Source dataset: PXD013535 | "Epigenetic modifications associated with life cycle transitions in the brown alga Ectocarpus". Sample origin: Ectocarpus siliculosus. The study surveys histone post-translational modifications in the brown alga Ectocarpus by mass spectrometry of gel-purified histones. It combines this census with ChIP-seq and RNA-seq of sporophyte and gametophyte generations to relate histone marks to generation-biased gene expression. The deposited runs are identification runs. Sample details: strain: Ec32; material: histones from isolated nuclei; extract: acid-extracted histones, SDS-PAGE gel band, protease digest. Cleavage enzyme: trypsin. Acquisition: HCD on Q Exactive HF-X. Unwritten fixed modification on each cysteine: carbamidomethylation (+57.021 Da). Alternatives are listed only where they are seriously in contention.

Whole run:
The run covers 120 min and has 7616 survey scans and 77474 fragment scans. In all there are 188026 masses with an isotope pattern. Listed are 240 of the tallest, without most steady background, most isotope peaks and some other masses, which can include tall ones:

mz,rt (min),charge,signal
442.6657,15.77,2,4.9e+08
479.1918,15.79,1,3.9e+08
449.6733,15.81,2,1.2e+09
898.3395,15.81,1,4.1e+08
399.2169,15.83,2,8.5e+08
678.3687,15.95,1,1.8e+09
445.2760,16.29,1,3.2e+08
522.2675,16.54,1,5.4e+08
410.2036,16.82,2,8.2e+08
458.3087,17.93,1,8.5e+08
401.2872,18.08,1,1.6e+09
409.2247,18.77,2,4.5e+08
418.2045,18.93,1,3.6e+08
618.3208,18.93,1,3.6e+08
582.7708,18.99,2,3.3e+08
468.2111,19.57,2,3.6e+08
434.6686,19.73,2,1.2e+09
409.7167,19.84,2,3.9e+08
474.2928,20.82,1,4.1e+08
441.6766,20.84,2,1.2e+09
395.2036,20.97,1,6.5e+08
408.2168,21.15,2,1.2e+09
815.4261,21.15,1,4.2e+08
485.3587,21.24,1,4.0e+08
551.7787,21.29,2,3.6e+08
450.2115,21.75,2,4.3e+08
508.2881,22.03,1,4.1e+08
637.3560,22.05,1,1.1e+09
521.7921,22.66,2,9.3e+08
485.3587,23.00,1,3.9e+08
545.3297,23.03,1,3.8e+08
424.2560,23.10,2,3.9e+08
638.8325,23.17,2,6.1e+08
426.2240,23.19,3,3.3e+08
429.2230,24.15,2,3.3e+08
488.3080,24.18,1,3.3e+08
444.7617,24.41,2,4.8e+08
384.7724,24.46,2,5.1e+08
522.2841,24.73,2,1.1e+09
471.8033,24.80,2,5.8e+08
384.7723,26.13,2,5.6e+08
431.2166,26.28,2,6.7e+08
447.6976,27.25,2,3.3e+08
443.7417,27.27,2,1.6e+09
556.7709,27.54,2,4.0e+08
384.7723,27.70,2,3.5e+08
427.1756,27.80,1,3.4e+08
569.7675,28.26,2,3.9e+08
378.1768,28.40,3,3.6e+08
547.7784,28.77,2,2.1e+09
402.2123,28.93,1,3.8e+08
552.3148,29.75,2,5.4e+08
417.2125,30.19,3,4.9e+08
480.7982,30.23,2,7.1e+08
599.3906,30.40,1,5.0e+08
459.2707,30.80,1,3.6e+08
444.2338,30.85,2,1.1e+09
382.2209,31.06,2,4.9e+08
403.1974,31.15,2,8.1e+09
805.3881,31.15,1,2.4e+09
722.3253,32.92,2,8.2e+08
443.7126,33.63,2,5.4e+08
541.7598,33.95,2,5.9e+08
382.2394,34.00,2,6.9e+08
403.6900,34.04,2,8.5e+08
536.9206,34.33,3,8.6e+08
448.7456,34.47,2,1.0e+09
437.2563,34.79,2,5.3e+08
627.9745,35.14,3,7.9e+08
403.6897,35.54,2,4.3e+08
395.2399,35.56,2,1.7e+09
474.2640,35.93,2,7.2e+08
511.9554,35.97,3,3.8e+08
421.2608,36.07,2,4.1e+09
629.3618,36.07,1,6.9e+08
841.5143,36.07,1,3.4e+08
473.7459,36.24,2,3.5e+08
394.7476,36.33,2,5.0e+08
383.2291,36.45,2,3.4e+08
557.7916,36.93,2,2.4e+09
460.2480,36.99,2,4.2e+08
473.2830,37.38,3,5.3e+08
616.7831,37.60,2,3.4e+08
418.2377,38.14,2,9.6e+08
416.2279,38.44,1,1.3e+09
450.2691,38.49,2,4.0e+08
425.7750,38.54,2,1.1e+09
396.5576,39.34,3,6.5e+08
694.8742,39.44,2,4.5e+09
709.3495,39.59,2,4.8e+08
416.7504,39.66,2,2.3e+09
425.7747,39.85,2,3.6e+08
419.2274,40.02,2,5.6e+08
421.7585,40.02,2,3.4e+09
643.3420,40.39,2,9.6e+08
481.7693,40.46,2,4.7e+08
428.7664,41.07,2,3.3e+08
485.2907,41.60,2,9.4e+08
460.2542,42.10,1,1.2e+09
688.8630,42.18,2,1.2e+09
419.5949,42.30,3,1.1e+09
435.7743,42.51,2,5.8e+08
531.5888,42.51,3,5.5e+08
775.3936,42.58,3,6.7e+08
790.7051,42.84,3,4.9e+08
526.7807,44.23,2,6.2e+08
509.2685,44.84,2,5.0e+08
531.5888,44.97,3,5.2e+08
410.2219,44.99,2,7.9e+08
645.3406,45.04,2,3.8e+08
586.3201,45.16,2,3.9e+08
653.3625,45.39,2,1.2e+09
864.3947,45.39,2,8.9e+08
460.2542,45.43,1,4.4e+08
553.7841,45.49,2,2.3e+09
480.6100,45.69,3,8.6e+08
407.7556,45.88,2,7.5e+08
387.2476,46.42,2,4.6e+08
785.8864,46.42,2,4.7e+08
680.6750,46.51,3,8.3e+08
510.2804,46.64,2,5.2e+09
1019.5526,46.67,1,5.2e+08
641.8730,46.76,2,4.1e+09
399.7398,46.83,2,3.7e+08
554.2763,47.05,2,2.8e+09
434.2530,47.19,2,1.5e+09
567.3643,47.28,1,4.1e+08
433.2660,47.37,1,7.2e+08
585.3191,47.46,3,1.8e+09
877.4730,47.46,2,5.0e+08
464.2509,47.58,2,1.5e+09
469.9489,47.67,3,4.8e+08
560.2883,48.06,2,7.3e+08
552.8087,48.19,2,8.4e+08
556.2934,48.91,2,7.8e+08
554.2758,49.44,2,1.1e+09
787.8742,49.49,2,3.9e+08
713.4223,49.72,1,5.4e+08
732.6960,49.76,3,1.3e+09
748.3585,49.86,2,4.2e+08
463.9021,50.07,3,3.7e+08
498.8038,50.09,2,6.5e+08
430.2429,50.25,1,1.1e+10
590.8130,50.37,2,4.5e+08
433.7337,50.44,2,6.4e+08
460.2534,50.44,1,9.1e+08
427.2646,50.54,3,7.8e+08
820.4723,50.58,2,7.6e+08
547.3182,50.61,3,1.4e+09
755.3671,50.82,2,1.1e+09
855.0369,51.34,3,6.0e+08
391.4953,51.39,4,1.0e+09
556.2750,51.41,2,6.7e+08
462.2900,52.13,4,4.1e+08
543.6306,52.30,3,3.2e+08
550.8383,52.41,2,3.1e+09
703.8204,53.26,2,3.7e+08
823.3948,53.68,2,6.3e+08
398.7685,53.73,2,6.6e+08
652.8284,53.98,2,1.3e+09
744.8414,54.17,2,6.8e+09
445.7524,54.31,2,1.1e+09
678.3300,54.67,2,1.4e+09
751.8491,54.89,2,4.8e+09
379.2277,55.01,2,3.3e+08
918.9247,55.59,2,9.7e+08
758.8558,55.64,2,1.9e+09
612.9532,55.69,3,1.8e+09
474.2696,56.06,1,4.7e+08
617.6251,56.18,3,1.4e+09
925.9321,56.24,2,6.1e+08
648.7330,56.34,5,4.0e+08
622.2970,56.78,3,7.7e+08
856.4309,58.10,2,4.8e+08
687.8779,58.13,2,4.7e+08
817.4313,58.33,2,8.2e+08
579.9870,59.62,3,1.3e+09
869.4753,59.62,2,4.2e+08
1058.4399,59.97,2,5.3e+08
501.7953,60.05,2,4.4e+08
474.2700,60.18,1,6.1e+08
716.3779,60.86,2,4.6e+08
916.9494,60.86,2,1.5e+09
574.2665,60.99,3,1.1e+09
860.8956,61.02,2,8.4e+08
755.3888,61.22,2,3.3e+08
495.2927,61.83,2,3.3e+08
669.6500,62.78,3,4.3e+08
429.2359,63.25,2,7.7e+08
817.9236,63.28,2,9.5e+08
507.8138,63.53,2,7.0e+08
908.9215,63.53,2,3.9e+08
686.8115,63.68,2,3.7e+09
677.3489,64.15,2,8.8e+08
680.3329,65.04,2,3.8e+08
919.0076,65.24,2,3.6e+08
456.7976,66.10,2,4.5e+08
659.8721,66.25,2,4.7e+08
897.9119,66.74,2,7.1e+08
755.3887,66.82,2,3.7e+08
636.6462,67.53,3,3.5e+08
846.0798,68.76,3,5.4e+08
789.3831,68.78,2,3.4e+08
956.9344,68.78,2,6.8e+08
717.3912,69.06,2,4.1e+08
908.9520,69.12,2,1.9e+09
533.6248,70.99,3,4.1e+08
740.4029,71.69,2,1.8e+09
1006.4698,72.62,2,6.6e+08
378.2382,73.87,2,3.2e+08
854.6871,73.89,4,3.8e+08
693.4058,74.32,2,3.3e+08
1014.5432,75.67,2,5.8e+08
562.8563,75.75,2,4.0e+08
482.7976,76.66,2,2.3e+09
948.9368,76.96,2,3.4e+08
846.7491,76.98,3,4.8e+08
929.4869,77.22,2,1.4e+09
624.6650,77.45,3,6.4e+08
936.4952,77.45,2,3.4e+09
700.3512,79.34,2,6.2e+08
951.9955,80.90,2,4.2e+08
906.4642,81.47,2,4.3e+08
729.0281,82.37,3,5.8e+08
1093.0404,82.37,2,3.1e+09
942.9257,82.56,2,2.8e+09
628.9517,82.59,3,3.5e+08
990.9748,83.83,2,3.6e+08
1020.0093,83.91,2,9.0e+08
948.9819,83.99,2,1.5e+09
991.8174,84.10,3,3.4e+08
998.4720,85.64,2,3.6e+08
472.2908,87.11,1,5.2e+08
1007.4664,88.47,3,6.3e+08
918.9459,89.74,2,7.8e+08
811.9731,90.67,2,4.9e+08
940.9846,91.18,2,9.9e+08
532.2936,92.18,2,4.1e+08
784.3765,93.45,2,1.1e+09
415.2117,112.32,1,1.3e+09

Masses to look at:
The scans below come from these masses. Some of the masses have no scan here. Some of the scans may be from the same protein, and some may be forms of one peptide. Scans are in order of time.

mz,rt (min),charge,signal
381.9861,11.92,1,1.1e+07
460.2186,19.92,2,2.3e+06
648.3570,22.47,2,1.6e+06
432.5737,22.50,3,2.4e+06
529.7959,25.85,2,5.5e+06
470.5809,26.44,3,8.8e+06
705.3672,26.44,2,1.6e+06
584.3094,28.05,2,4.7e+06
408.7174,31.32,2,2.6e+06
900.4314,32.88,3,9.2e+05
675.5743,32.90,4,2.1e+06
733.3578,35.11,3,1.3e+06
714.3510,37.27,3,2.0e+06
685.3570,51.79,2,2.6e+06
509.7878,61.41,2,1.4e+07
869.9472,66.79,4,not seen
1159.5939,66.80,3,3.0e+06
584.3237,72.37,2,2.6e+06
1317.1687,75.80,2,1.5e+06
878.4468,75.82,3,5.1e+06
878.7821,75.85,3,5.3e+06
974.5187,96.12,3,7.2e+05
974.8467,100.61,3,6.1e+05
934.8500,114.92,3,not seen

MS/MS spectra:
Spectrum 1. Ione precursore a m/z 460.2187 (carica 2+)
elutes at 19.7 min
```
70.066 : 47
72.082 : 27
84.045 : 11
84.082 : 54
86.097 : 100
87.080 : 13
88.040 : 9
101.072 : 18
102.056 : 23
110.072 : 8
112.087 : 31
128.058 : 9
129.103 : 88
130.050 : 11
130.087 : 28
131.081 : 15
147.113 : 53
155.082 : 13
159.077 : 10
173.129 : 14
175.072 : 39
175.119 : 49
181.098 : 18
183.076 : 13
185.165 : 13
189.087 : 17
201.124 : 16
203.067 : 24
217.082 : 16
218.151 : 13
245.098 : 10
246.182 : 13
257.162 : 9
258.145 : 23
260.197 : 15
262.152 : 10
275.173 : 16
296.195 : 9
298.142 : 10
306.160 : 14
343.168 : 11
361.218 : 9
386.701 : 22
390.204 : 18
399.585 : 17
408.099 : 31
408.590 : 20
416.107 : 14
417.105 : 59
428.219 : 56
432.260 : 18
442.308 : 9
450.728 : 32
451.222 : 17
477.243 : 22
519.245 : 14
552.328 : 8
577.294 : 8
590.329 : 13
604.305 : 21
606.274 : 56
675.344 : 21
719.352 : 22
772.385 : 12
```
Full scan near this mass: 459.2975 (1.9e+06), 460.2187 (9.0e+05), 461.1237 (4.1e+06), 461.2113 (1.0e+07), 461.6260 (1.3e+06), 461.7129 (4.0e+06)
ID: M(+15.99)PAGDAVSR
Estimated probability: 99%
From: Polymer-forming cytoskeletal protein (Esi_0172_0013, D7FMX5)
Explained peaks: {"175.119": "y1", "262.152": "y2", "361.218": "y3", "432.260": "y4", "604.305": "y6", "675.344": "y7", "772.385": "y8", "386.701": "y8²⁺", "245.098": "b2", "181.098": "b2-CH4SO", "428.219": "precursor-CH4SO²⁺", "451.222": "precursor-H2O²⁺", "70.066": "imm(P)", "72.082": "imm(V)", "88.040": "imm(D)", "112.087": "imm(R-NH3)"}

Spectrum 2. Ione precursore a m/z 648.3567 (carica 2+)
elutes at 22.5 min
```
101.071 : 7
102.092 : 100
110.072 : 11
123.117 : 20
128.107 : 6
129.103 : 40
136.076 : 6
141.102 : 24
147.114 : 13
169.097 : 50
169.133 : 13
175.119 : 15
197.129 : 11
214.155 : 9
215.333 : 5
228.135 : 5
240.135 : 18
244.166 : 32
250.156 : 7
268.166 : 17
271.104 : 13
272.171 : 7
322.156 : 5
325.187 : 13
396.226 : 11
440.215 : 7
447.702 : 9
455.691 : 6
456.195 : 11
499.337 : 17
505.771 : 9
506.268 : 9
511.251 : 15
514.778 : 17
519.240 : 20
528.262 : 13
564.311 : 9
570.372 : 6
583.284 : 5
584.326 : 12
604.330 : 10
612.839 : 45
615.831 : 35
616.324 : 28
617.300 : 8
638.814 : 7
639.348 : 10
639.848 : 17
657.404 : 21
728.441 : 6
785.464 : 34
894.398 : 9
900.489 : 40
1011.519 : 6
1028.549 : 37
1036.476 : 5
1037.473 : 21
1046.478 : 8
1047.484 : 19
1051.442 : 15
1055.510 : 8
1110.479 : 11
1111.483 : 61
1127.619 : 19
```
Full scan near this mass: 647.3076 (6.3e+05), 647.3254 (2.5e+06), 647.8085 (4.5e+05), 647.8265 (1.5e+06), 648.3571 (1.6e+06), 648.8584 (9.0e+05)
ID: APVQDGASAPVRK
Estimated probability: 99%
From: Polymer-forming cytoskeletal protein (Esi_0172_0013, D7FMX5)
Explained peaks: {"147.114": "y1", "499.337": "y4", "570.372": "y5", "657.404": "y6", "728.441": "y7", "785.464": "y8", "900.489": "y9", "1028.549": "y10", "514.778": "y10²⁺", "1127.619": "y11", "564.311": "y11²⁺", "612.839": "y12²⁺", "169.097": "b2", "268.166": "b3", "396.226": "b4", "511.251": "b5", "129.103": "y1-H2O", "1011.519": "y10-NH3", "505.771": "y10-H2O²⁺", "506.268": "y10-NH3²⁺", "604.330": "y12-NH3²⁺", "250.156": "b3-H2O", "141.102": "a2", "639.348": "precursor-H2O²⁺", "639.848": "precursor-NH3²⁺", "169.133": "internal PV-CO", "197.129": "internal PV", "228.135": "internal VQ", "325.187": "internal PVQ", "440.215": "internal PVQD", "101.071": "imm(Q)"}

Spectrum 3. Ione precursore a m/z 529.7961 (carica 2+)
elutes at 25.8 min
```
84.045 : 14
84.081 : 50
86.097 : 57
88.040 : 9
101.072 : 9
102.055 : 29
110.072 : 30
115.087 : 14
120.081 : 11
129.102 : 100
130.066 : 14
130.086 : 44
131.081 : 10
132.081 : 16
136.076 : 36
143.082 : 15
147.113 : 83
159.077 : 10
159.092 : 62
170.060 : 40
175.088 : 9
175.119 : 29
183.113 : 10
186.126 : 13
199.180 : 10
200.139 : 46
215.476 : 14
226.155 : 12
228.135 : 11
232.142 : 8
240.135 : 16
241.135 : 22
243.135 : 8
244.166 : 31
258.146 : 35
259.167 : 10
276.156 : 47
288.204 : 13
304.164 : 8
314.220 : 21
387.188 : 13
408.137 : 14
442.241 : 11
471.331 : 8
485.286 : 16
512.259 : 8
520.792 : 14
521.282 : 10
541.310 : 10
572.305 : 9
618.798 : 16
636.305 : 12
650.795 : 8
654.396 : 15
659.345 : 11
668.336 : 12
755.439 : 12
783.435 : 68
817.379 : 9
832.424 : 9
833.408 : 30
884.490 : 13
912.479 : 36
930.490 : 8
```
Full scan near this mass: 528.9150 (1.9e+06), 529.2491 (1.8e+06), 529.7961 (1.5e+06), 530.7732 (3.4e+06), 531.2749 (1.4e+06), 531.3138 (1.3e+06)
ID: AAIRELEEK
Estimated probability: 99%
From: 40S ribosomal protein S25 (Esi_0090_0028, D8LTW6)
Explained peaks: {"147.113": "y1", "276.156": "y2", "143.082": "b2", "541.310": "b5", "654.396": "b6", "783.435": "b7", "912.479": "b8", "129.102": "y1-H2O", "130.086": "y1-NH3", "258.146": "y2-H2O", "387.188": "y3-H2O", "115.087": "a2", "755.439": "a7", "884.490": "a8", "520.792": "precursor-H2O²⁺", "521.282": "precursor-NH3²⁺", "84.045": "imm(E-H2O)", "84.081": "imm(K-NH3)", "86.097": "imm(L/I)", "102.055": "imm(E)"}

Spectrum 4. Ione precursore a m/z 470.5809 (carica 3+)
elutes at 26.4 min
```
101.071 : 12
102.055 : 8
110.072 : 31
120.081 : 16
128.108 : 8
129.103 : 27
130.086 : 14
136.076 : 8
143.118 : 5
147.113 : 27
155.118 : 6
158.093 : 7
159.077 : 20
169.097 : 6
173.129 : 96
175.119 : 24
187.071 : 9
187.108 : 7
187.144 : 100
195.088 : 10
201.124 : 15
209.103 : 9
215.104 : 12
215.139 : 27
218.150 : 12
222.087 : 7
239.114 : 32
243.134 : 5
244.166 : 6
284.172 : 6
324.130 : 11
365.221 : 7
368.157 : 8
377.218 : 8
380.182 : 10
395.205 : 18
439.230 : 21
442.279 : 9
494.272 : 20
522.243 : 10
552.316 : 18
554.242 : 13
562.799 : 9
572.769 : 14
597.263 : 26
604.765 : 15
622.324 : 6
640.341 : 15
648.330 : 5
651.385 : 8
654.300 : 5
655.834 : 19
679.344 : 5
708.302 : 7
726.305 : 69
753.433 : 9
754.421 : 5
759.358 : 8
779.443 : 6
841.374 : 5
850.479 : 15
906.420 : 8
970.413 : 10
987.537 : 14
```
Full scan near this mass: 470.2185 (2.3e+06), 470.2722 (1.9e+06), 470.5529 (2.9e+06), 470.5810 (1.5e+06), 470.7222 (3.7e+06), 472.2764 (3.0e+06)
ID: VDAHHAQVIYTR
Estimated probability: 99%
From: 40S ribosomal protein S25 (Esi_0090_0028, D8LTW6)
Explained peaks: {"175.119": "y1", "439.230": "y3", "552.316": "y4", "651.385": "y5", "779.443": "y6", "850.479": "y7", "987.537": "y8", "494.272": "y8²⁺", "562.799": "y9²⁺", "655.834": "y11²⁺", "215.104": "b2", "759.358": "b7", "380.182": "b7²⁺", "158.093": "y1-NH3", "187.108": "a2", "324.130": "internal DAH", "101.071": "imm(Q)", "110.072": "imm(H)", "136.076": "imm(Y)"}

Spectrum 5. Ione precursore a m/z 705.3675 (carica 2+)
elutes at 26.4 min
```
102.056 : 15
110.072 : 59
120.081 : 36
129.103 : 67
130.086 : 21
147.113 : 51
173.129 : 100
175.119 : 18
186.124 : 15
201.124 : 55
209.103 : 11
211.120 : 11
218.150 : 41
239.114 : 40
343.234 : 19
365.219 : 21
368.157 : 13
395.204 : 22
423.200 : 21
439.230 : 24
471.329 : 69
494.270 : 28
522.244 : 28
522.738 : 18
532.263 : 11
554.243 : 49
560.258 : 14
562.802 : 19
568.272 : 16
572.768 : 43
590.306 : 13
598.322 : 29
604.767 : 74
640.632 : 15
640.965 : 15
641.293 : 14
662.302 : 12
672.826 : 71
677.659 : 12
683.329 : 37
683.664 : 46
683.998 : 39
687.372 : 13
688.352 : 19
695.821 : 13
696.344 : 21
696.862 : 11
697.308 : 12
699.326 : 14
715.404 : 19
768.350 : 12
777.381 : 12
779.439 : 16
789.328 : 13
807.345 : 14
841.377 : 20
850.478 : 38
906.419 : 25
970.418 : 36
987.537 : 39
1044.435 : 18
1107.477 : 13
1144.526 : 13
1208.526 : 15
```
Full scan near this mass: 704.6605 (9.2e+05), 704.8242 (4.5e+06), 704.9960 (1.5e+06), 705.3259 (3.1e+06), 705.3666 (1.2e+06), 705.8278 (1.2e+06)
Same neutral mass as scan 4, at another charge and at about the same time. Shared peaks include scan 4's y1, y3, y6, y7, y8, y8²⁺ and y9²⁺.
ID: VDAHHAQVIYTR
Estimated probability: 99%
From: 40S ribosomal protein S25 (Esi_0090_0028, D8LTW6)
Explained peaks: {"175.119": "y1", "439.230": "y3", "779.439": "y6", "850.478": "y7", "987.537": "y8", "494.270": "y8²⁺", "562.802": "y9²⁺", "598.322": "y10²⁺", "423.200": "b4", "560.258": "b5", "395.204": "a4", "532.263": "a5", "696.862": "precursor-NH3²⁺", "110.072": "imm(H)"}
Probably mixed in: TVTHEEAM(+15.99)EFAK/2 at m/z 704.82, with y1 147.113, b2 201.124, y2 218.150, y3 365.219, b5 568.272, y5 641.293, b7 768.350, y7 841.377, y8 970.418, b9 1044.435, y9 1107.477, y10 1208.526

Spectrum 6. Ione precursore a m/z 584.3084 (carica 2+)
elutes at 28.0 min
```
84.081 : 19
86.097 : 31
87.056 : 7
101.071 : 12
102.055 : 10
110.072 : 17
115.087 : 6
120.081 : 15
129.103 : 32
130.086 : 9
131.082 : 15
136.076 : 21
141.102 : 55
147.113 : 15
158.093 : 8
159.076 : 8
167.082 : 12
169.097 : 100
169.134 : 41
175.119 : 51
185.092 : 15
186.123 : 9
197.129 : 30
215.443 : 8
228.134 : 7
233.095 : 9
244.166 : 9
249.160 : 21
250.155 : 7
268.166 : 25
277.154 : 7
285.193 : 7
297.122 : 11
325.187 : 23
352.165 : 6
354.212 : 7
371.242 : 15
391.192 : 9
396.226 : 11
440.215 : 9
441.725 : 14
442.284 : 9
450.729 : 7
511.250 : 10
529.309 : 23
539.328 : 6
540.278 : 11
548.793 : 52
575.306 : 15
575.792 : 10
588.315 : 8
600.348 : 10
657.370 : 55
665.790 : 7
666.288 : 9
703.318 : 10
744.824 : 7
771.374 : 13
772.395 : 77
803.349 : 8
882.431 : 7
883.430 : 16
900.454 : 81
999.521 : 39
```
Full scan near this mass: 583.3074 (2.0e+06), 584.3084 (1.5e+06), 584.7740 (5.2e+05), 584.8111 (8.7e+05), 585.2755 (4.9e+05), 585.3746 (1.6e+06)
Against scan 2, this peptide measures about 128.10 Da lighter. Recurring here: scan 2's b2, b3, b4 and b5. Shifted by that mass: scan 2's y4 to 371.242 (y3 here), y5 to 442.284 (y4 here), y6 to 529.309 (y5 here), y7 to 600.348 (y6 here), y8 to 657.370 (y7 here).
ID: APVQDGASAPVR
Estimated probability: 99%
From: Polymer-forming cytoskeletal protein (Esi_0172_0013, D7FMX5)
Explained peaks: {"175.119": "y1", "371.242": "y3", "442.284": "y4", "529.309": "y5", "600.348": "y6", "657.370": "y7", "772.395": "y8", "900.454": "y9", "450.729": "y9²⁺", "999.521": "y10", "548.793": "y11²⁺", "169.097": "b2", "268.166": "b3", "396.226": "b4", "511.250": "b5", "158.093": "y1-NH3", "354.212": "y3-NH3", "883.430": "y9-NH3", "441.725": "y9-H2O²⁺", "540.278": "y11-NH3²⁺", "250.155": "b3-H2O", "141.102": "a2", "575.306": "precursor-H2O²⁺", "575.792": "precursor-NH3²⁺", "131.082": "internal AS-CO", "159.076": "internal AS", "169.134": "internal PV-CO", "197.129": "internal PV", "228.134": "internal VQ", "325.187": "internal PVQ", "440.215": "internal PVQD", "101.071": "imm(Q)"}

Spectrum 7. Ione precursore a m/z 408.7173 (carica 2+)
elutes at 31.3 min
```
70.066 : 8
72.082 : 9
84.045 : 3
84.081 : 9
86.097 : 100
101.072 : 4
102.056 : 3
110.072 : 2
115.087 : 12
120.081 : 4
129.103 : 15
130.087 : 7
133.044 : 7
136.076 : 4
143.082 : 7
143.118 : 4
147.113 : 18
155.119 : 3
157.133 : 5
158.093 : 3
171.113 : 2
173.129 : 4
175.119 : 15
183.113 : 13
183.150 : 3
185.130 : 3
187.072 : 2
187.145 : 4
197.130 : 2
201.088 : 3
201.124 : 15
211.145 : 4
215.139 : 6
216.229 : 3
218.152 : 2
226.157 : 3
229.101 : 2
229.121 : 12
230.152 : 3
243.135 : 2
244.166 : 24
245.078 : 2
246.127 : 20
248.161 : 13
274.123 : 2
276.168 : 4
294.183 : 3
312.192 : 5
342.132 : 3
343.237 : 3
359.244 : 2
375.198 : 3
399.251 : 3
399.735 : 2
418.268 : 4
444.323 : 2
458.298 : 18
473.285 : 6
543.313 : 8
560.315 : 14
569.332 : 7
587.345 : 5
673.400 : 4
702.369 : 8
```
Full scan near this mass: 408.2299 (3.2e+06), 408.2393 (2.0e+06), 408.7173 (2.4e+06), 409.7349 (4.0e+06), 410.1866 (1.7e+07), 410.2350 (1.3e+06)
ID: CLAEVPK
Estimated probability: 98%
From: 40S ribosomal protein S25 (Esi_0090_0028, D8LTW6)
Explained peaks: {"147.113": "y1", "244.166": "y2", "343.237": "y3", "543.313": "y5", "274.123": "b2", "129.103": "y1-H2O", "130.087": "y1-NH3", "226.157": "y2-H2O", "133.044": "a1", "246.127": "a2", "157.133": "internal LA-CO", "185.130": "internal LA", "197.130": "internal VP", "201.088": "internal AE", "201.124": "internal EV-CO", "229.121": "internal EV", "70.066": "imm(P)", "72.082": "imm(V)", "84.045": "imm(E-H2O)", "84.081": "imm(K-NH3)", "86.097": "imm(L/I)", "102.056": "imm(E)"}

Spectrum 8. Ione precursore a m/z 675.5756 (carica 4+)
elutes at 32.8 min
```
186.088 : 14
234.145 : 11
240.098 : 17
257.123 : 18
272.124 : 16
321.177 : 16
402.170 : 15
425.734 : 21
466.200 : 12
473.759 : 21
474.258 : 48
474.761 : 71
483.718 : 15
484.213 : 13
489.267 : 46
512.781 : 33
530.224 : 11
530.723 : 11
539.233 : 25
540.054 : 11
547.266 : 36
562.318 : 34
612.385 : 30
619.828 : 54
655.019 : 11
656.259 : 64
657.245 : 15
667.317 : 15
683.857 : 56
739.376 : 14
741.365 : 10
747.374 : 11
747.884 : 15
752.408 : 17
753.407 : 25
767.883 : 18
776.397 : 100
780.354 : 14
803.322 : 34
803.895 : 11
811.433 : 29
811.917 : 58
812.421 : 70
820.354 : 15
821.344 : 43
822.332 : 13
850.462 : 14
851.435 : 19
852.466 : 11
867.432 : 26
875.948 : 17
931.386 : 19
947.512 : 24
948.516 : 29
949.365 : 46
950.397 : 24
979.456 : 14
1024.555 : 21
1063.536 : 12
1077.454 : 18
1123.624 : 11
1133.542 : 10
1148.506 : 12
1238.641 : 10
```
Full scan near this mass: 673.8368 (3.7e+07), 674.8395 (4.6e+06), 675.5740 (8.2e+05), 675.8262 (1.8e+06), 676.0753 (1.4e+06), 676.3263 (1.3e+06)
ID: ESERGDFQQAGQQDVGRPPQPASSK
Estimated probability: 99%
From: Polymer-forming cytoskeletal protein (Esi_0172_0013, D7FMX5)
Explained peaks: {"234.145": "y2", "321.177": "y3", "489.267": "y5", "811.433": "y8", "1024.555": "y10", "512.781": "y10²⁺", "1123.624": "y11", "562.318": "y11²⁺", "1238.641": "y12", "619.828": "y12²⁺", "683.857": "y13²⁺", "747.884": "y14²⁺", "776.397": "y15²⁺", "811.917": "y16²⁺", "875.948": "y17²⁺", "821.344": "b7", "1077.454": "b9", "539.233": "b9²⁺", "1148.506": "b10", "739.376": "y14-NH3²⁺", "767.883": "y15-NH3²⁺", "867.432": "y17-NH3²⁺", "484.213": "b4-H2O", "656.259": "b6-H2O", "657.245": "b6-NH3", "402.170": "b7-H2O²⁺", "931.386": "b8-H2O", "466.200": "b8-H2O²⁺", "530.224": "b9-H2O²⁺", "530.723": "b9-NH3²⁺", "186.088": "internal GQ", "257.123": "internal QQ", "272.124": "internal DVG", "812.421": "y16²⁺ iso1"}

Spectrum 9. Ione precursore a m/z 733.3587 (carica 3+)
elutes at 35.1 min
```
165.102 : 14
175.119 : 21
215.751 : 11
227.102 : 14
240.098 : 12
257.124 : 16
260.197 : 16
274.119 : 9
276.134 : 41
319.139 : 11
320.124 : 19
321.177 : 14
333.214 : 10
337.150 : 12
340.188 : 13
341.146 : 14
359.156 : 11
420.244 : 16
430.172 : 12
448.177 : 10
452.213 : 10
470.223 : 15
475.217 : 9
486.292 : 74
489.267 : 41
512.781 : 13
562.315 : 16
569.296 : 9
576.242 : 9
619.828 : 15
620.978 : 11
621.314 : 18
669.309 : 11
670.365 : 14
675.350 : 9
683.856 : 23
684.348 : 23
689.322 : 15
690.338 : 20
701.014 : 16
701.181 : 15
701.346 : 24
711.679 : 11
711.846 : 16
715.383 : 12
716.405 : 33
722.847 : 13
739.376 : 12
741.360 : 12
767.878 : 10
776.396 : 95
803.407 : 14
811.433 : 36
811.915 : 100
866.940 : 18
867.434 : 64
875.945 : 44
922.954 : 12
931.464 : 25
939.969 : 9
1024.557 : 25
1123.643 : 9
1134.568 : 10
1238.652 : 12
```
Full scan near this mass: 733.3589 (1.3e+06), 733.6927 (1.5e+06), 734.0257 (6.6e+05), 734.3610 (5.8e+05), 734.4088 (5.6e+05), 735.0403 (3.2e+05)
Against scan 8, the neutral mass is about 501.22 Da lighter. The peaks in common include scan 8's y10²⁺, y11²⁺, y12, y12²⁺, y13²⁺, y15²⁺, y16²⁺ and y17²⁺. Shifted by that mass: that scan's b7 to 320.124 (b3 here), b9 to 576.242 (b5 here).
ID: GDFQQAGQQDVGRPPQPASSK
Estimated probability: 99%
From: Polymer-forming cytoskeletal protein (Esi_0172_0013, D7FMX5)
Explained peaks: {"321.177": "y3", "489.267": "y5", "811.433": "y8", "1024.557": "y10", "512.781": "y10²⁺", "562.315": "y11²⁺", "1238.652": "y12", "619.828": "y12²⁺", "683.856": "y13²⁺", "776.396": "y15²⁺", "811.915": "y16²⁺", "875.945": "y17²⁺", "939.969": "y18²⁺", "320.124": "b3", "576.242": "b5", "675.350": "y13-NH3²⁺", "739.376": "y14-NH3²⁺", "767.878": "y15-NH3²⁺", "803.407": "y16-NH3²⁺", "866.940": "y17-H2O²⁺", "867.434": "y17-NH3²⁺", "931.464": "y18-NH3²⁺", "430.172": "b4-H2O", "257.124": "internal QQ", "276.134": "internal FQ"}

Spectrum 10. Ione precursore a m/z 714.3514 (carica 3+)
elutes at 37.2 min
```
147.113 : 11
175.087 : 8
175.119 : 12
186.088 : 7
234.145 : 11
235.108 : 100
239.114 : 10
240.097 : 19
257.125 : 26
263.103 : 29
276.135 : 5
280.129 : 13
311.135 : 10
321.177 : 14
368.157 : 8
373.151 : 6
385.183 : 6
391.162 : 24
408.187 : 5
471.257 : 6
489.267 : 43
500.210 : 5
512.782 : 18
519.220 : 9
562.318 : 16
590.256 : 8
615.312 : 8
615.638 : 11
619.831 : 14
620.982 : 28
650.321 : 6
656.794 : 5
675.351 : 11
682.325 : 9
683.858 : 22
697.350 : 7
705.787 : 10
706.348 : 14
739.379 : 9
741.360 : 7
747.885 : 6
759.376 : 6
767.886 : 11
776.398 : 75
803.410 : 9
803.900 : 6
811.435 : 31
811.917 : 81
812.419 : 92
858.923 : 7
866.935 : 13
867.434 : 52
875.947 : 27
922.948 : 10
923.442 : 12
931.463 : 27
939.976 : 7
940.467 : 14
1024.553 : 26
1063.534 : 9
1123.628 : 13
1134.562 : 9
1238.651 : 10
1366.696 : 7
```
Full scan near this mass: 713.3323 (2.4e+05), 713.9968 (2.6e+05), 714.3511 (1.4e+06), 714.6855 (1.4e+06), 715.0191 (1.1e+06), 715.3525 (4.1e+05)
Against scan 9, the neutral mass is about 57.02 Da lighter. Recurring here: scan 9's y11²⁺, y12, y12²⁺, y13²⁺, y15²⁺, y16²⁺, y17²⁺ and y18²⁺. Shifted by that mass: scan 9's b3 to 263.103 (b2 here), b5 to 519.220 (b4 here).
ID: DFQQAGQQDVGRPPQPASSK
Estimated probability: 99%
From: Polymer-forming cytoskeletal protein (Esi_0172_0013, D7FMX5)
Explained peaks: {"147.113": "y1", "234.145": "y2", "321.177": "y3", "489.267": "y5", "811.435": "y8", "1024.553": "y10", "512.782": "y10²⁺", "1123.628": "y11", "562.318": "y11²⁺", "1238.651": "y12", "619.831": "y12²⁺", "683.858": "y13²⁺", "747.885": "y14²⁺", "776.398": "y15²⁺", "811.917": "y16²⁺", "875.947": "y17²⁺", "939.976": "y18²⁺", "263.103": "b2", "391.162": "b3", "519.220": "b4", "590.256": "b5", "471.257": "y5-H2O", "697.350": "y7-NH3", "675.351": "y13-NH3²⁺", "739.379": "y14-NH3²⁺", "767.886": "y15-NH3²⁺", "803.410": "y16-NH3²⁺", "866.935": "y17-H2O²⁺", "867.434": "y17-NH3²⁺", "931.463": "y18-NH3²⁺", "373.151": "b3-H2O", "235.108": "a2", "186.088": "internal GQ", "257.125": "internal QQ", "276.135": "internal FQ", "385.183": "internal QQAG", "812.419": "y16²⁺ iso1"}

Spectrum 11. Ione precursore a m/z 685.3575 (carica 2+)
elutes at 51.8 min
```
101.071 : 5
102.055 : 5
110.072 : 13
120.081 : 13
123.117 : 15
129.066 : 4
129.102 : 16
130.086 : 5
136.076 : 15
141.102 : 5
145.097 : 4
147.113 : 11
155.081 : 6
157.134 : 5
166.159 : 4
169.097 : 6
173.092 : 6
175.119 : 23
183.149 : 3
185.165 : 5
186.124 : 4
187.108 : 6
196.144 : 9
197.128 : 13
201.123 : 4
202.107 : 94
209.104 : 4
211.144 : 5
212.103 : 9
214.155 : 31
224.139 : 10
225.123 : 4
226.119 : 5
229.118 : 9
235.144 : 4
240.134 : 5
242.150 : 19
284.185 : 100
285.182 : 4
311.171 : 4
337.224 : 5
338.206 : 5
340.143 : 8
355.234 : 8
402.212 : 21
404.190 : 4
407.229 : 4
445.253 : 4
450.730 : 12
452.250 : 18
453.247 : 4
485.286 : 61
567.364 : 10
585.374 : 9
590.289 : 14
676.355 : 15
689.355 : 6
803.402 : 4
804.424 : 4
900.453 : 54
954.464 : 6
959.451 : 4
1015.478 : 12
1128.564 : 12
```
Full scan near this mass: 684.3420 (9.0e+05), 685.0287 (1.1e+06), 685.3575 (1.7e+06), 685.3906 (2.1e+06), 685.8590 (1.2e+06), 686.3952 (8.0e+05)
ID: QLLDPNVSVNDR
Estimated probability: 99%
From: TraB family protein (Esi_0107_0007, D7FHB1)
Explained peaks: {"175.119": "y1", "404.190": "y3", "590.289": "y5", "689.355": "y6", "803.402": "y7", "900.453": "y8", "450.730": "y8²⁺", "1015.478": "y9", "1128.564": "y10", "242.150": "b2", "355.234": "b3", "224.139": "b2-H2O", "225.123": "b2-NH3", "337.224": "b3-H2O", "338.206": "b3-NH3", "452.250": "b4-H2O", "101.071": "a1", "214.155": "a2", "676.355": "precursor-H2O²⁺", "311.171": "internal PNV"}

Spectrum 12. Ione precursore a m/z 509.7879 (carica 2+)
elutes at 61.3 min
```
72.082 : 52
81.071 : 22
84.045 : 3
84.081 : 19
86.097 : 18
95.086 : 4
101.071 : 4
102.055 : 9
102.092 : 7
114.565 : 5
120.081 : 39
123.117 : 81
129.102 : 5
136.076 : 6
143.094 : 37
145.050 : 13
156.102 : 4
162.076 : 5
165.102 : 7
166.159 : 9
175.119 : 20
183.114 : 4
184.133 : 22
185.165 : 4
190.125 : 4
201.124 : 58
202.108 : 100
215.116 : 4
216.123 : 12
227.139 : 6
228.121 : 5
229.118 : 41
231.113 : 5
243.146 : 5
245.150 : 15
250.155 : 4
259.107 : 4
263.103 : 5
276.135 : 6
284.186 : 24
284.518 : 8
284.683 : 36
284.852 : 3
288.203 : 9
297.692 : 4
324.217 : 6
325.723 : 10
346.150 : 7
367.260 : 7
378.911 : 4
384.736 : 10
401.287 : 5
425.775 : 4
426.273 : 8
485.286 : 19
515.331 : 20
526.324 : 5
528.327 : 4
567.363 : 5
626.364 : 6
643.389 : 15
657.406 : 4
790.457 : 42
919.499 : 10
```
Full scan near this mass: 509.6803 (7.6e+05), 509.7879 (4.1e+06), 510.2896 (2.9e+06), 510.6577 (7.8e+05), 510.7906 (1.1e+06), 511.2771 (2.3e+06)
ID: VEFQNLLR
Estimated probability: 99%
From: Polymer-forming cytoskeletal protein (Esi_0172_0013, D7FMX5)
Explained peaks: {"175.119": "y1", "288.203": "y2", "401.287": "y3", "515.331": "y4", "643.389": "y5", "790.457": "y6", "919.499": "y7", "229.118": "b2", "626.364": "y5-NH3", "201.124": "a2", "72.082": "imm(V)", "84.045": "imm(E-H2O)", "86.097": "imm(L/I)", "101.071": "imm(Q)", "102.055": "imm(E)", "120.081": "imm(F)"}

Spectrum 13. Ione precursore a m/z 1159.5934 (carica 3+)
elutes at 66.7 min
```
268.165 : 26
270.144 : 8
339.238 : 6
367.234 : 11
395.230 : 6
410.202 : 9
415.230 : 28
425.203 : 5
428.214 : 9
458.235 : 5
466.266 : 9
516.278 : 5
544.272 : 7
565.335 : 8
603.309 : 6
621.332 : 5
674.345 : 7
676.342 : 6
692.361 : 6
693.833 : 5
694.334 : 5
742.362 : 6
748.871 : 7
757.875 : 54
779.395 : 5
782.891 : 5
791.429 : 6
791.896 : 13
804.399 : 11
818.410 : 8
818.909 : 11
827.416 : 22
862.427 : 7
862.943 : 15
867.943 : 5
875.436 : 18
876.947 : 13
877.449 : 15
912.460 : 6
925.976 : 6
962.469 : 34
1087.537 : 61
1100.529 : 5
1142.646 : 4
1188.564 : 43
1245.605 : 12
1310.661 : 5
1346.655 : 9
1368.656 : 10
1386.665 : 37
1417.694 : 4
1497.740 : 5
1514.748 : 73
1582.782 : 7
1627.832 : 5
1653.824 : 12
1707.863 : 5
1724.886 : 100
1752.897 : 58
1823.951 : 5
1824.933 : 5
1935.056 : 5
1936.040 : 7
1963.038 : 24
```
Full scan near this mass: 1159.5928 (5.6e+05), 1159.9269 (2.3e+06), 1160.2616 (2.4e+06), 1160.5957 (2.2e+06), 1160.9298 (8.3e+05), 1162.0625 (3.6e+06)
ID: RVSDAFQASPEPTPVAVPIPATSAPQSTASTPGNK
Estimated probability: 99%
From: Polymer-forming cytoskeletal protein (Esi_0172_0013, D7FMX5)
Explained peaks: {"415.230": "y4", "516.278": "y5", "603.309": "y6", "674.345": "y7", "862.427": "y9", "1087.537": "y11", "544.272": "y11²⁺", "1245.605": "y13", "1346.655": "y14", "1417.694": "y15", "1514.748": "y16", "757.875": "y16²⁺", "1627.832": "y17", "1724.886": "y18", "862.943": "y18²⁺", "1823.951": "y19", "458.235": "b4", "676.342": "b6", "804.399": "b7", "875.436": "b8", "962.469": "b9", "1188.564": "b11", "1386.665": "b13", "693.833": "b13²⁺", "742.362": "b14²⁺", "1582.782": "b15", "791.896": "b15²⁺", "1653.824": "b16", "827.416": "b16²⁺", "1752.897": "b17", "876.947": "b17²⁺", "1963.038": "b19", "748.871": "y16-H2O²⁺", "1707.863": "y18-NH3", "1368.656": "b13-H2O", "782.891": "b15-H2O²⁺", "818.410": "b16-H2O²⁺", "818.909": "b16-NH3²⁺", "867.943": "b17-H2O²⁺", "268.165": "internal PVA", "270.144": "internal PAT", "367.234": "internal PVAV", "395.230": "internal PTPV", "425.203": "internal PEPT", "428.214": "internal PATSA", "466.266": "internal PTPVA", "565.335": "internal PTPVAV", "694.334": "b13²⁺ iso1", "877.449": "b17²⁺ iso1"}

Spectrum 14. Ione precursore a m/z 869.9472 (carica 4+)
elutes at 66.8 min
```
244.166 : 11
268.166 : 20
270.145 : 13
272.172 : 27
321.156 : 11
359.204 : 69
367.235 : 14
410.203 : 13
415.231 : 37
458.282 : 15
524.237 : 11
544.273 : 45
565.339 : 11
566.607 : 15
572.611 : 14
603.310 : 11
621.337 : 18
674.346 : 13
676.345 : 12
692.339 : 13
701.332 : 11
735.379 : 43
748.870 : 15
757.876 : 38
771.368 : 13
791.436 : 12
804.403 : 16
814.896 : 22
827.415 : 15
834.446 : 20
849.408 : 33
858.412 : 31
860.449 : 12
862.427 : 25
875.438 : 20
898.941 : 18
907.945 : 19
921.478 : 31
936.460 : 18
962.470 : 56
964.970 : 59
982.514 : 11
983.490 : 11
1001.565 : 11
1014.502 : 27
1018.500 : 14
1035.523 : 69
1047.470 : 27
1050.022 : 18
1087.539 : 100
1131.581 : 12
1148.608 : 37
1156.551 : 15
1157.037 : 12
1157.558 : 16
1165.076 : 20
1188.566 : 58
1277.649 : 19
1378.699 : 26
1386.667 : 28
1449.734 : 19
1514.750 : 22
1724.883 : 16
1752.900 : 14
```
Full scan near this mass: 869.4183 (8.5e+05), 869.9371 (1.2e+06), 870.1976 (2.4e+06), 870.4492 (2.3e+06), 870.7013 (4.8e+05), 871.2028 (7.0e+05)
Same neutral mass as scan 13, at another charge and at about the same time. The peaks in common include that scan's y6, y7, y9, y11, y11²⁺, y16, y16²⁺ and y18.
ID: RVSDAFQASPEPTPVAVPIPATSAPQSTASTPGNK
Estimated probability: 90%
From: Polymer-forming cytoskeletal protein (Esi_0172_0013, D7FMX5)
Explained peaks: {"415.231": "y4", "603.310": "y6", "674.346": "y7", "862.427": "y9", "1087.539": "y11", "544.273": "y11²⁺", "1514.750": "y16", "757.876": "y16²⁺", "1724.883": "y18", "676.345": "b6", "804.403": "b7", "875.438": "b8", "962.470": "b9", "1188.566": "b11", "1386.667": "b13", "827.415": "b16²⁺", "1752.900": "b17", "748.870": "y16-H2O²⁺", "858.412": "b8-NH3", "268.166": "internal PVA", "270.145": "internal PAT", "367.235": "internal PVAV", "565.339": "internal PTPVAV"}

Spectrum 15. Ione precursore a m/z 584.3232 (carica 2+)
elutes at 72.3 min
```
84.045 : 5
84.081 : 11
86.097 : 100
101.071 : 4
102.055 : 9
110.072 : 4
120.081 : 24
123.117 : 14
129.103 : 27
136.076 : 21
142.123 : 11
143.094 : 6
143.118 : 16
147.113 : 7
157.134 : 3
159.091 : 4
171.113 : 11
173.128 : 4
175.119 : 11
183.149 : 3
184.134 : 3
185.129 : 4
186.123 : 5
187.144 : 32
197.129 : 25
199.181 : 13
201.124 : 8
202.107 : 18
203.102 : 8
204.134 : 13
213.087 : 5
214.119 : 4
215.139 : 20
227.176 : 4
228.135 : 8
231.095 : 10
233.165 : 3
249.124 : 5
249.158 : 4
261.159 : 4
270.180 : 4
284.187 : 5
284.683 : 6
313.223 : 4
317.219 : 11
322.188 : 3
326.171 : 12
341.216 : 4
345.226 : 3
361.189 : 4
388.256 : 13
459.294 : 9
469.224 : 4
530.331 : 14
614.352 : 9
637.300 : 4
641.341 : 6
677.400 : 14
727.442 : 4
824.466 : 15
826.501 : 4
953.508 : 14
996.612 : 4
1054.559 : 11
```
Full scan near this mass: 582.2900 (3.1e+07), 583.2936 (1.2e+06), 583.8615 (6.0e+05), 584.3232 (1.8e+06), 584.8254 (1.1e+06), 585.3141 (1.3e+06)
ID: ITEFFAAALGK
Estimated probability: 99%
From: TraB family protein (Esi_0107_0007, D7FHB1)
Explained peaks: {"147.113": "y1", "204.134": "y2", "317.219": "y3", "388.256": "y4", "459.294": "y5", "530.331": "y6", "677.400": "y7", "824.466": "y8", "953.508": "y9", "1054.559": "y10", "215.139": "b2", "129.103": "y1-H2O", "186.123": "y2-H2O", "197.129": "b2-H2O", "326.171": "b3-H2O", "187.144": "a2", "143.118": "internal LG-CO", "157.134": "internal AL-CO", "171.113": "internal LG", "185.129": "internal AL", "214.119": "internal AAA", "361.189": "internal FAAA", "84.045": "imm(E-H2O)", "84.081": "imm(K-NH3)", "86.097": "imm(L/I)", "102.055": "imm(E)", "120.081": "imm(F)"}

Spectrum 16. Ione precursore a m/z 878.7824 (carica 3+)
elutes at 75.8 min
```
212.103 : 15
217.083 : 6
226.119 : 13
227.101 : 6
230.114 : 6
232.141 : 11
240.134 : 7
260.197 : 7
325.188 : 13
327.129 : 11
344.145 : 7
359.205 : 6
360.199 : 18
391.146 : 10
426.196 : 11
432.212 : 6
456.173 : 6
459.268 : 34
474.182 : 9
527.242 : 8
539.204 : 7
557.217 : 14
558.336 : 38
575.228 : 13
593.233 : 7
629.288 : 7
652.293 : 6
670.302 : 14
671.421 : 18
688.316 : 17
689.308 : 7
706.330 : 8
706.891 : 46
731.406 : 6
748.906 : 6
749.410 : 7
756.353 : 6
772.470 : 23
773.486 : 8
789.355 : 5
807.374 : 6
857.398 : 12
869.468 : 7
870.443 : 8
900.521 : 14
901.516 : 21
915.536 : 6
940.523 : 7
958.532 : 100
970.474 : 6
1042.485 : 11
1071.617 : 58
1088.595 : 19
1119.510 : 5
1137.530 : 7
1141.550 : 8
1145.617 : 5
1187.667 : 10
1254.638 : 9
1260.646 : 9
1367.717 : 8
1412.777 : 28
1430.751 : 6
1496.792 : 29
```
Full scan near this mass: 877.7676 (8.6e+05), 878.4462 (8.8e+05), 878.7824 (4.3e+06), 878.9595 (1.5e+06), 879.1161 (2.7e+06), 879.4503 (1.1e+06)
ID: SSDTTTITTQTPDNVIGETLVVQGR selected as M+1
Estimated probability: 99%
From: Polymer-forming cytoskeletal protein (Esi_0172_0013, D7FMX5)
Explained peaks: {"232.141": "y2", "360.199": "y3", "459.268": "y4", "558.336": "y5", "671.421": "y6", "772.470": "y7", "901.516": "y8", "958.532": "y9", "1071.617": "y10", "748.906": "y14²⁺", "391.146": "b4", "706.330": "b7", "807.374": "b8", "1137.530": "b11", "940.523": "y9-H2O", "474.182": "b5-H2O", "575.228": "b6-H2O", "688.316": "b7-H2O", "789.355": "b8-H2O", "1119.510": "b11-H2O", "212.103": "internal TQ-H2O", "217.083": "internal DT", "230.114": "internal TQ", "327.129": "internal PDN", "426.196": "internal PDNV", "432.212": "internal TTQT", "749.410": "y14²⁺ iso1"}

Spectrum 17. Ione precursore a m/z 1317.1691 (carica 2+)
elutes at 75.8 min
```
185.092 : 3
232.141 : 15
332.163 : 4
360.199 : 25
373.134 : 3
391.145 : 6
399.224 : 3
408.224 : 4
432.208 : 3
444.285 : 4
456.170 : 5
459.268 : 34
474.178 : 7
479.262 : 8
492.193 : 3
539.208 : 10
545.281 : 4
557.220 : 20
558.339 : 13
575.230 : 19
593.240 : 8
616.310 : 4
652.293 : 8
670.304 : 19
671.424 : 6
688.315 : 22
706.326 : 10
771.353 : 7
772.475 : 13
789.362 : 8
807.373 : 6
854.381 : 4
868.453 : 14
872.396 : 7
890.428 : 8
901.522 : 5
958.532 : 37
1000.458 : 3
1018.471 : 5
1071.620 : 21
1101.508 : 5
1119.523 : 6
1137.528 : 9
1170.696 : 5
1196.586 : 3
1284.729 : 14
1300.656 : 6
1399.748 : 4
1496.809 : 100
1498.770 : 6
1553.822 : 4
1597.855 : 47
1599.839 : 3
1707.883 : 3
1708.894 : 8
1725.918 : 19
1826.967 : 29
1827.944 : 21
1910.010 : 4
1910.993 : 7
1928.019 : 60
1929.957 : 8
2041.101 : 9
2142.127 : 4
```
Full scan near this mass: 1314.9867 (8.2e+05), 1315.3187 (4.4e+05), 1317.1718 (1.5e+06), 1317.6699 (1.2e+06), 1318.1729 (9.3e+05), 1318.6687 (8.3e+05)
ID: SSDTTTITTQTPDNVIGETLVVQGR
Estimated probability: 99%
From: Polymer-forming cytoskeletal protein (Esi_0172_0013, D7FMX5)
Explained peaks: {"232.141": "y2", "360.199": "y3", "459.268": "y4", "558.339": "y5", "671.424": "y6", "772.475": "y7", "901.522": "y8", "958.532": "y9", "1071.620": "y10", "1170.696": "y11", "1284.729": "y12", "1399.748": "y13", "1496.809": "y14", "1597.855": "y15", "1725.918": "y16", "1826.967": "y17", "1928.019": "y18", "2041.101": "y19", "2142.127": "y20", "391.145": "b4", "492.193": "b5", "593.240": "b6", "706.326": "b7", "807.373": "b8", "1137.528": "b11", "1707.883": "y16-H2O", "1708.894": "y16-NH3", "1910.010": "y18-H2O", "1910.993": "y18-NH3", "373.134": "b4-H2O", "474.178": "b5-H2O", "575.230": "b6-H2O", "688.315": "b7-H2O", "789.362": "b8-H2O", "1018.471": "b10-H2O", "1119.523": "b11-H2O", "399.224": "internal VIGE", "432.208": "internal TTQT"}

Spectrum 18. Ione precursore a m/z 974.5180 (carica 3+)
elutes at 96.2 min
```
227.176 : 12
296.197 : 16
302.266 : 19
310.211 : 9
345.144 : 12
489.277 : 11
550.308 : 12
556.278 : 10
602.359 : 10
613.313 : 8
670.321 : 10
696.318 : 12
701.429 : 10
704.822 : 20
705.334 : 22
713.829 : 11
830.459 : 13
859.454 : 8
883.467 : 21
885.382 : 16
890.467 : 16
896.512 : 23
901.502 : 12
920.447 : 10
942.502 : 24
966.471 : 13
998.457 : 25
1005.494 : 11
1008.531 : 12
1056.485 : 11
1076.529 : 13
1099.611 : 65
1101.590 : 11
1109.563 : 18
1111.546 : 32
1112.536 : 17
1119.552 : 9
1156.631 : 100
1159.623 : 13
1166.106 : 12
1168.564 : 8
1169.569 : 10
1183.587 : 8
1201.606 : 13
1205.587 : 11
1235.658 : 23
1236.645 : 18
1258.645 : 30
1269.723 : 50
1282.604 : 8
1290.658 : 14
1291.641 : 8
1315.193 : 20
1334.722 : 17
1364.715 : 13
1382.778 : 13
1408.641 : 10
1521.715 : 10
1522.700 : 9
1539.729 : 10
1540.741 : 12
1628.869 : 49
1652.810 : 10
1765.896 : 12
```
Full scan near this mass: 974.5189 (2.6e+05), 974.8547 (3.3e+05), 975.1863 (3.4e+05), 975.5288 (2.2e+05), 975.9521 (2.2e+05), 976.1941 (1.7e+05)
ID: IDGHFEGELIGNGSLIIGPTAEVISNLR
Estimated probability: 99%
From: Polymer-forming cytoskeletal protein (Esi_0172_0013, D7FMX5)
Explained peaks: {"489.277": "y4", "602.359": "y5", "701.429": "y6", "830.459": "y7", "901.502": "y8", "1099.611": "y10", "550.308": "y10²⁺", "1156.631": "y11", "1269.723": "y12", "1382.778": "y13", "885.382": "b8", "998.457": "b9", "1111.546": "b10", "556.278": "b10²⁺", "1168.564": "b11", "1282.604": "b12", "670.321": "b13²⁺", "713.829": "b14²⁺", "1539.729": "b15", "1652.810": "b16", "1765.896": "b17", "883.467": "b17²⁺", "1408.641": "b14-H2O", "704.822": "b14-H2O²⁺", "705.334": "b14-NH3²⁺", "1521.715": "b15-H2O", "1522.700": "b15-NH3", "227.176": "internal LI", "1169.569": "b11 iso1", "1540.741": "b15 iso1"}

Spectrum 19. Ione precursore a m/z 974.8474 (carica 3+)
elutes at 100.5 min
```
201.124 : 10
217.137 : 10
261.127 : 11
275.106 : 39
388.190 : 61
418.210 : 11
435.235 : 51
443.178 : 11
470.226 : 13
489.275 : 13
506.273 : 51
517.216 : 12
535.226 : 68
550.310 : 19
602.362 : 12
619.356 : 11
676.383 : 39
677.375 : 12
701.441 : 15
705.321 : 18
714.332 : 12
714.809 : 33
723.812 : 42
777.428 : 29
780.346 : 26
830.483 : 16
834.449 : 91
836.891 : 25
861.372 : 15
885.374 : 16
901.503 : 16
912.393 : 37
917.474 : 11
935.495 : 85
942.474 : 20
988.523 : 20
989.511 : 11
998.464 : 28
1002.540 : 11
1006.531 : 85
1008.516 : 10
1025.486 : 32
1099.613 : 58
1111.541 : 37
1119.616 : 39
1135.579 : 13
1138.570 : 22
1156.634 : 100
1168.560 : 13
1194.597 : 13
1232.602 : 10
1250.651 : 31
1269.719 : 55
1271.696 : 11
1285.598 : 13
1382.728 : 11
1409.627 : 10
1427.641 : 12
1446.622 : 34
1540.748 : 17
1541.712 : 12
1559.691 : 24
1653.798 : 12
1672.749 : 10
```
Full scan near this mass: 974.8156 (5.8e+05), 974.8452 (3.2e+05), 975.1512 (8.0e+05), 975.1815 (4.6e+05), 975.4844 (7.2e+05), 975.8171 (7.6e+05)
Relative to scan 18, this peptide measures about 0.99 Da heavier. The peaks in common include that scan's y4, y5, y6, y8, y10, y10²⁺, y11 and y12. Moved by the same mass, divided by the ion's charge: that scan's b14²⁺ to 714.332, b15 to 1540.748, b16 to 1653.798.
ID: IDGHFEGELIGN(+0.98)GSLIIGPTAEVISNLR
Estimated probability: 90%
From: Polymer-forming cytoskeletal protein (Esi_0172_0013, D7FMX5)
Explained peaks: {"489.275": "y4", "602.362": "y5", "701.441": "y6", "830.483": "y7", "901.503": "y8", "1002.540": "y9", "1099.613": "y10", "550.310": "y10²⁺", "1156.634": "y11", "1269.719": "y12", "1250.651": "y24²⁺", "885.374": "b8", "998.464": "b9", "1111.541": "b10", "1168.560": "b11", "1427.641": "b14", "714.332": "b14²⁺", "1540.748": "b15", "1653.798": "b16", "1409.627": "b14-H2O", "705.321": "b14-H2O²⁺", "201.124": "a2"}

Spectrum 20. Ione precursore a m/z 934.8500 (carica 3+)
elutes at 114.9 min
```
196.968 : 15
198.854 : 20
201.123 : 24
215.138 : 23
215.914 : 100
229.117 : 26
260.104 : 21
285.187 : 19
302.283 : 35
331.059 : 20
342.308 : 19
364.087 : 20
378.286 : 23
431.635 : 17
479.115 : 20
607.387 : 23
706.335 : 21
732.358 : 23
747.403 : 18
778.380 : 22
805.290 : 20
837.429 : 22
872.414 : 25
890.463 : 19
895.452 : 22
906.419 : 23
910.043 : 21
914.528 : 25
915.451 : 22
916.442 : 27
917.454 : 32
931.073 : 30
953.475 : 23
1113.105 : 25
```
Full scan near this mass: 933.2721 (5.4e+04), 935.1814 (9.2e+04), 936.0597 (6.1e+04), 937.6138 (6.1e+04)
ID: no confident match

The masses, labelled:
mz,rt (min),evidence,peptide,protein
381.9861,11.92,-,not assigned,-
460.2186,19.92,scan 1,M(+15.99)PAGDAVSR,Polymer-forming cytoskeletal protein (D7FMX5)
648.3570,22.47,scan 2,APVQDGASAPVRK,Polymer-forming cytoskeletal protein (D7FMX5)
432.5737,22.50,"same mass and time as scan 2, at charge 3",APVQDGASAPVRK,Polymer-forming cytoskeletal protein (D7FMX5)
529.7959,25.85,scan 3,AAIRELEEK,40S ribosomal protein S25 (D8LTW6)
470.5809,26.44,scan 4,VDAHHAQVIYTR,40S ribosomal protein S25 (D8LTW6)
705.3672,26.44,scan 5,VDAHHAQVIYTR,40S ribosomal protein S25 (D8LTW6)
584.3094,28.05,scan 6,APVQDGASAPVR,Polymer-forming cytoskeletal protein (D7FMX5)
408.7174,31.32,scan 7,CLAEVPK,40S ribosomal protein S25 (D8LTW6)
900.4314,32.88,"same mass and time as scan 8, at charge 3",ESERGDFQQAGQQDVGRPPQPASSK,Polymer-forming cytoskeletal protein (D7FMX5)
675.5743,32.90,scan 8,ESERGDFQQAGQQDVGRPPQPASSK,Polymer-forming cytoskeletal protein (D7FMX5)
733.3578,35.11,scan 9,GDFQQAGQQDVGRPPQPASSK,Polymer-forming cytoskeletal protein (D7FMX5)
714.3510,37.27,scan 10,DFQQAGQQDVGRPPQPASSK,Polymer-forming cytoskeletal protein (D7FMX5)
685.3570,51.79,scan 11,QLLDPNVSVNDR,TraB family protein (D7FHB1)
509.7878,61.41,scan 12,VEFQNLLR,Polymer-forming cytoskeletal protein (D7FMX5)
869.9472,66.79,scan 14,RVSDAFQASPEPTPVAVPIPATSAPQSTASTPGNK,Polymer-forming cytoskeletal protein (D7FMX5)
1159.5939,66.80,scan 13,RVSDAFQASPEPTPVAVPIPATSAPQSTASTPGNK,Polymer-forming cytoskeletal protein (D7FMX5)
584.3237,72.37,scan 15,ITEFFAAALGK,TraB family protein (D7FHB1)
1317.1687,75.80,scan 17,SSDTTTITTQTPDNVIGETLVVQGR,Polymer-forming cytoskeletal protein (D7FMX5)
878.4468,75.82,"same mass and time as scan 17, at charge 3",SSDTTTITTQTPDNVIGETLVVQGR,Polymer-forming cytoskeletal protein (D7FMX5)
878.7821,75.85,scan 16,SSDTTTITTQTPDNVIGETLVVQGR selected as M+1,Polymer-forming cytoskeletal protein (D7FMX5)
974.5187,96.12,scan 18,IDGHFEGELIGNGSLIIGPTAEVISNLR,Polymer-forming cytoskeletal protein (D7FMX5)
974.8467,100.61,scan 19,IDGHFEGELIGN(+0.98)GSLIIGPTAEVISNLR,Polymer-forming cytoskeletal protein (D7FMX5)
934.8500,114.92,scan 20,not assigned,-

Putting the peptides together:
- Scans 1, 2, 6, 8, 9, 10, 12, 13, 14, 16, 17, 18 and 19: 10 peptides of Polymer-forming cytoskeletal protein (Esi_0172_0013, D7FMX5). These scans cover residues 8-128, 298-306 and 312-324 of its 328 residues.
- Scans 3, 4, 5 and 7: 3 peptides of 40S ribosomal protein S25 (Esi_0090_0028, D8LTW6). These scans cover residues 51-57, 79-87 and 93-104 of its 110 residues.
- Scans 11 and 15: 2 peptides of TraB family protein (Esi_0107_0007, D7FHB1). These scans cover residues 156-178 of its 339 residues.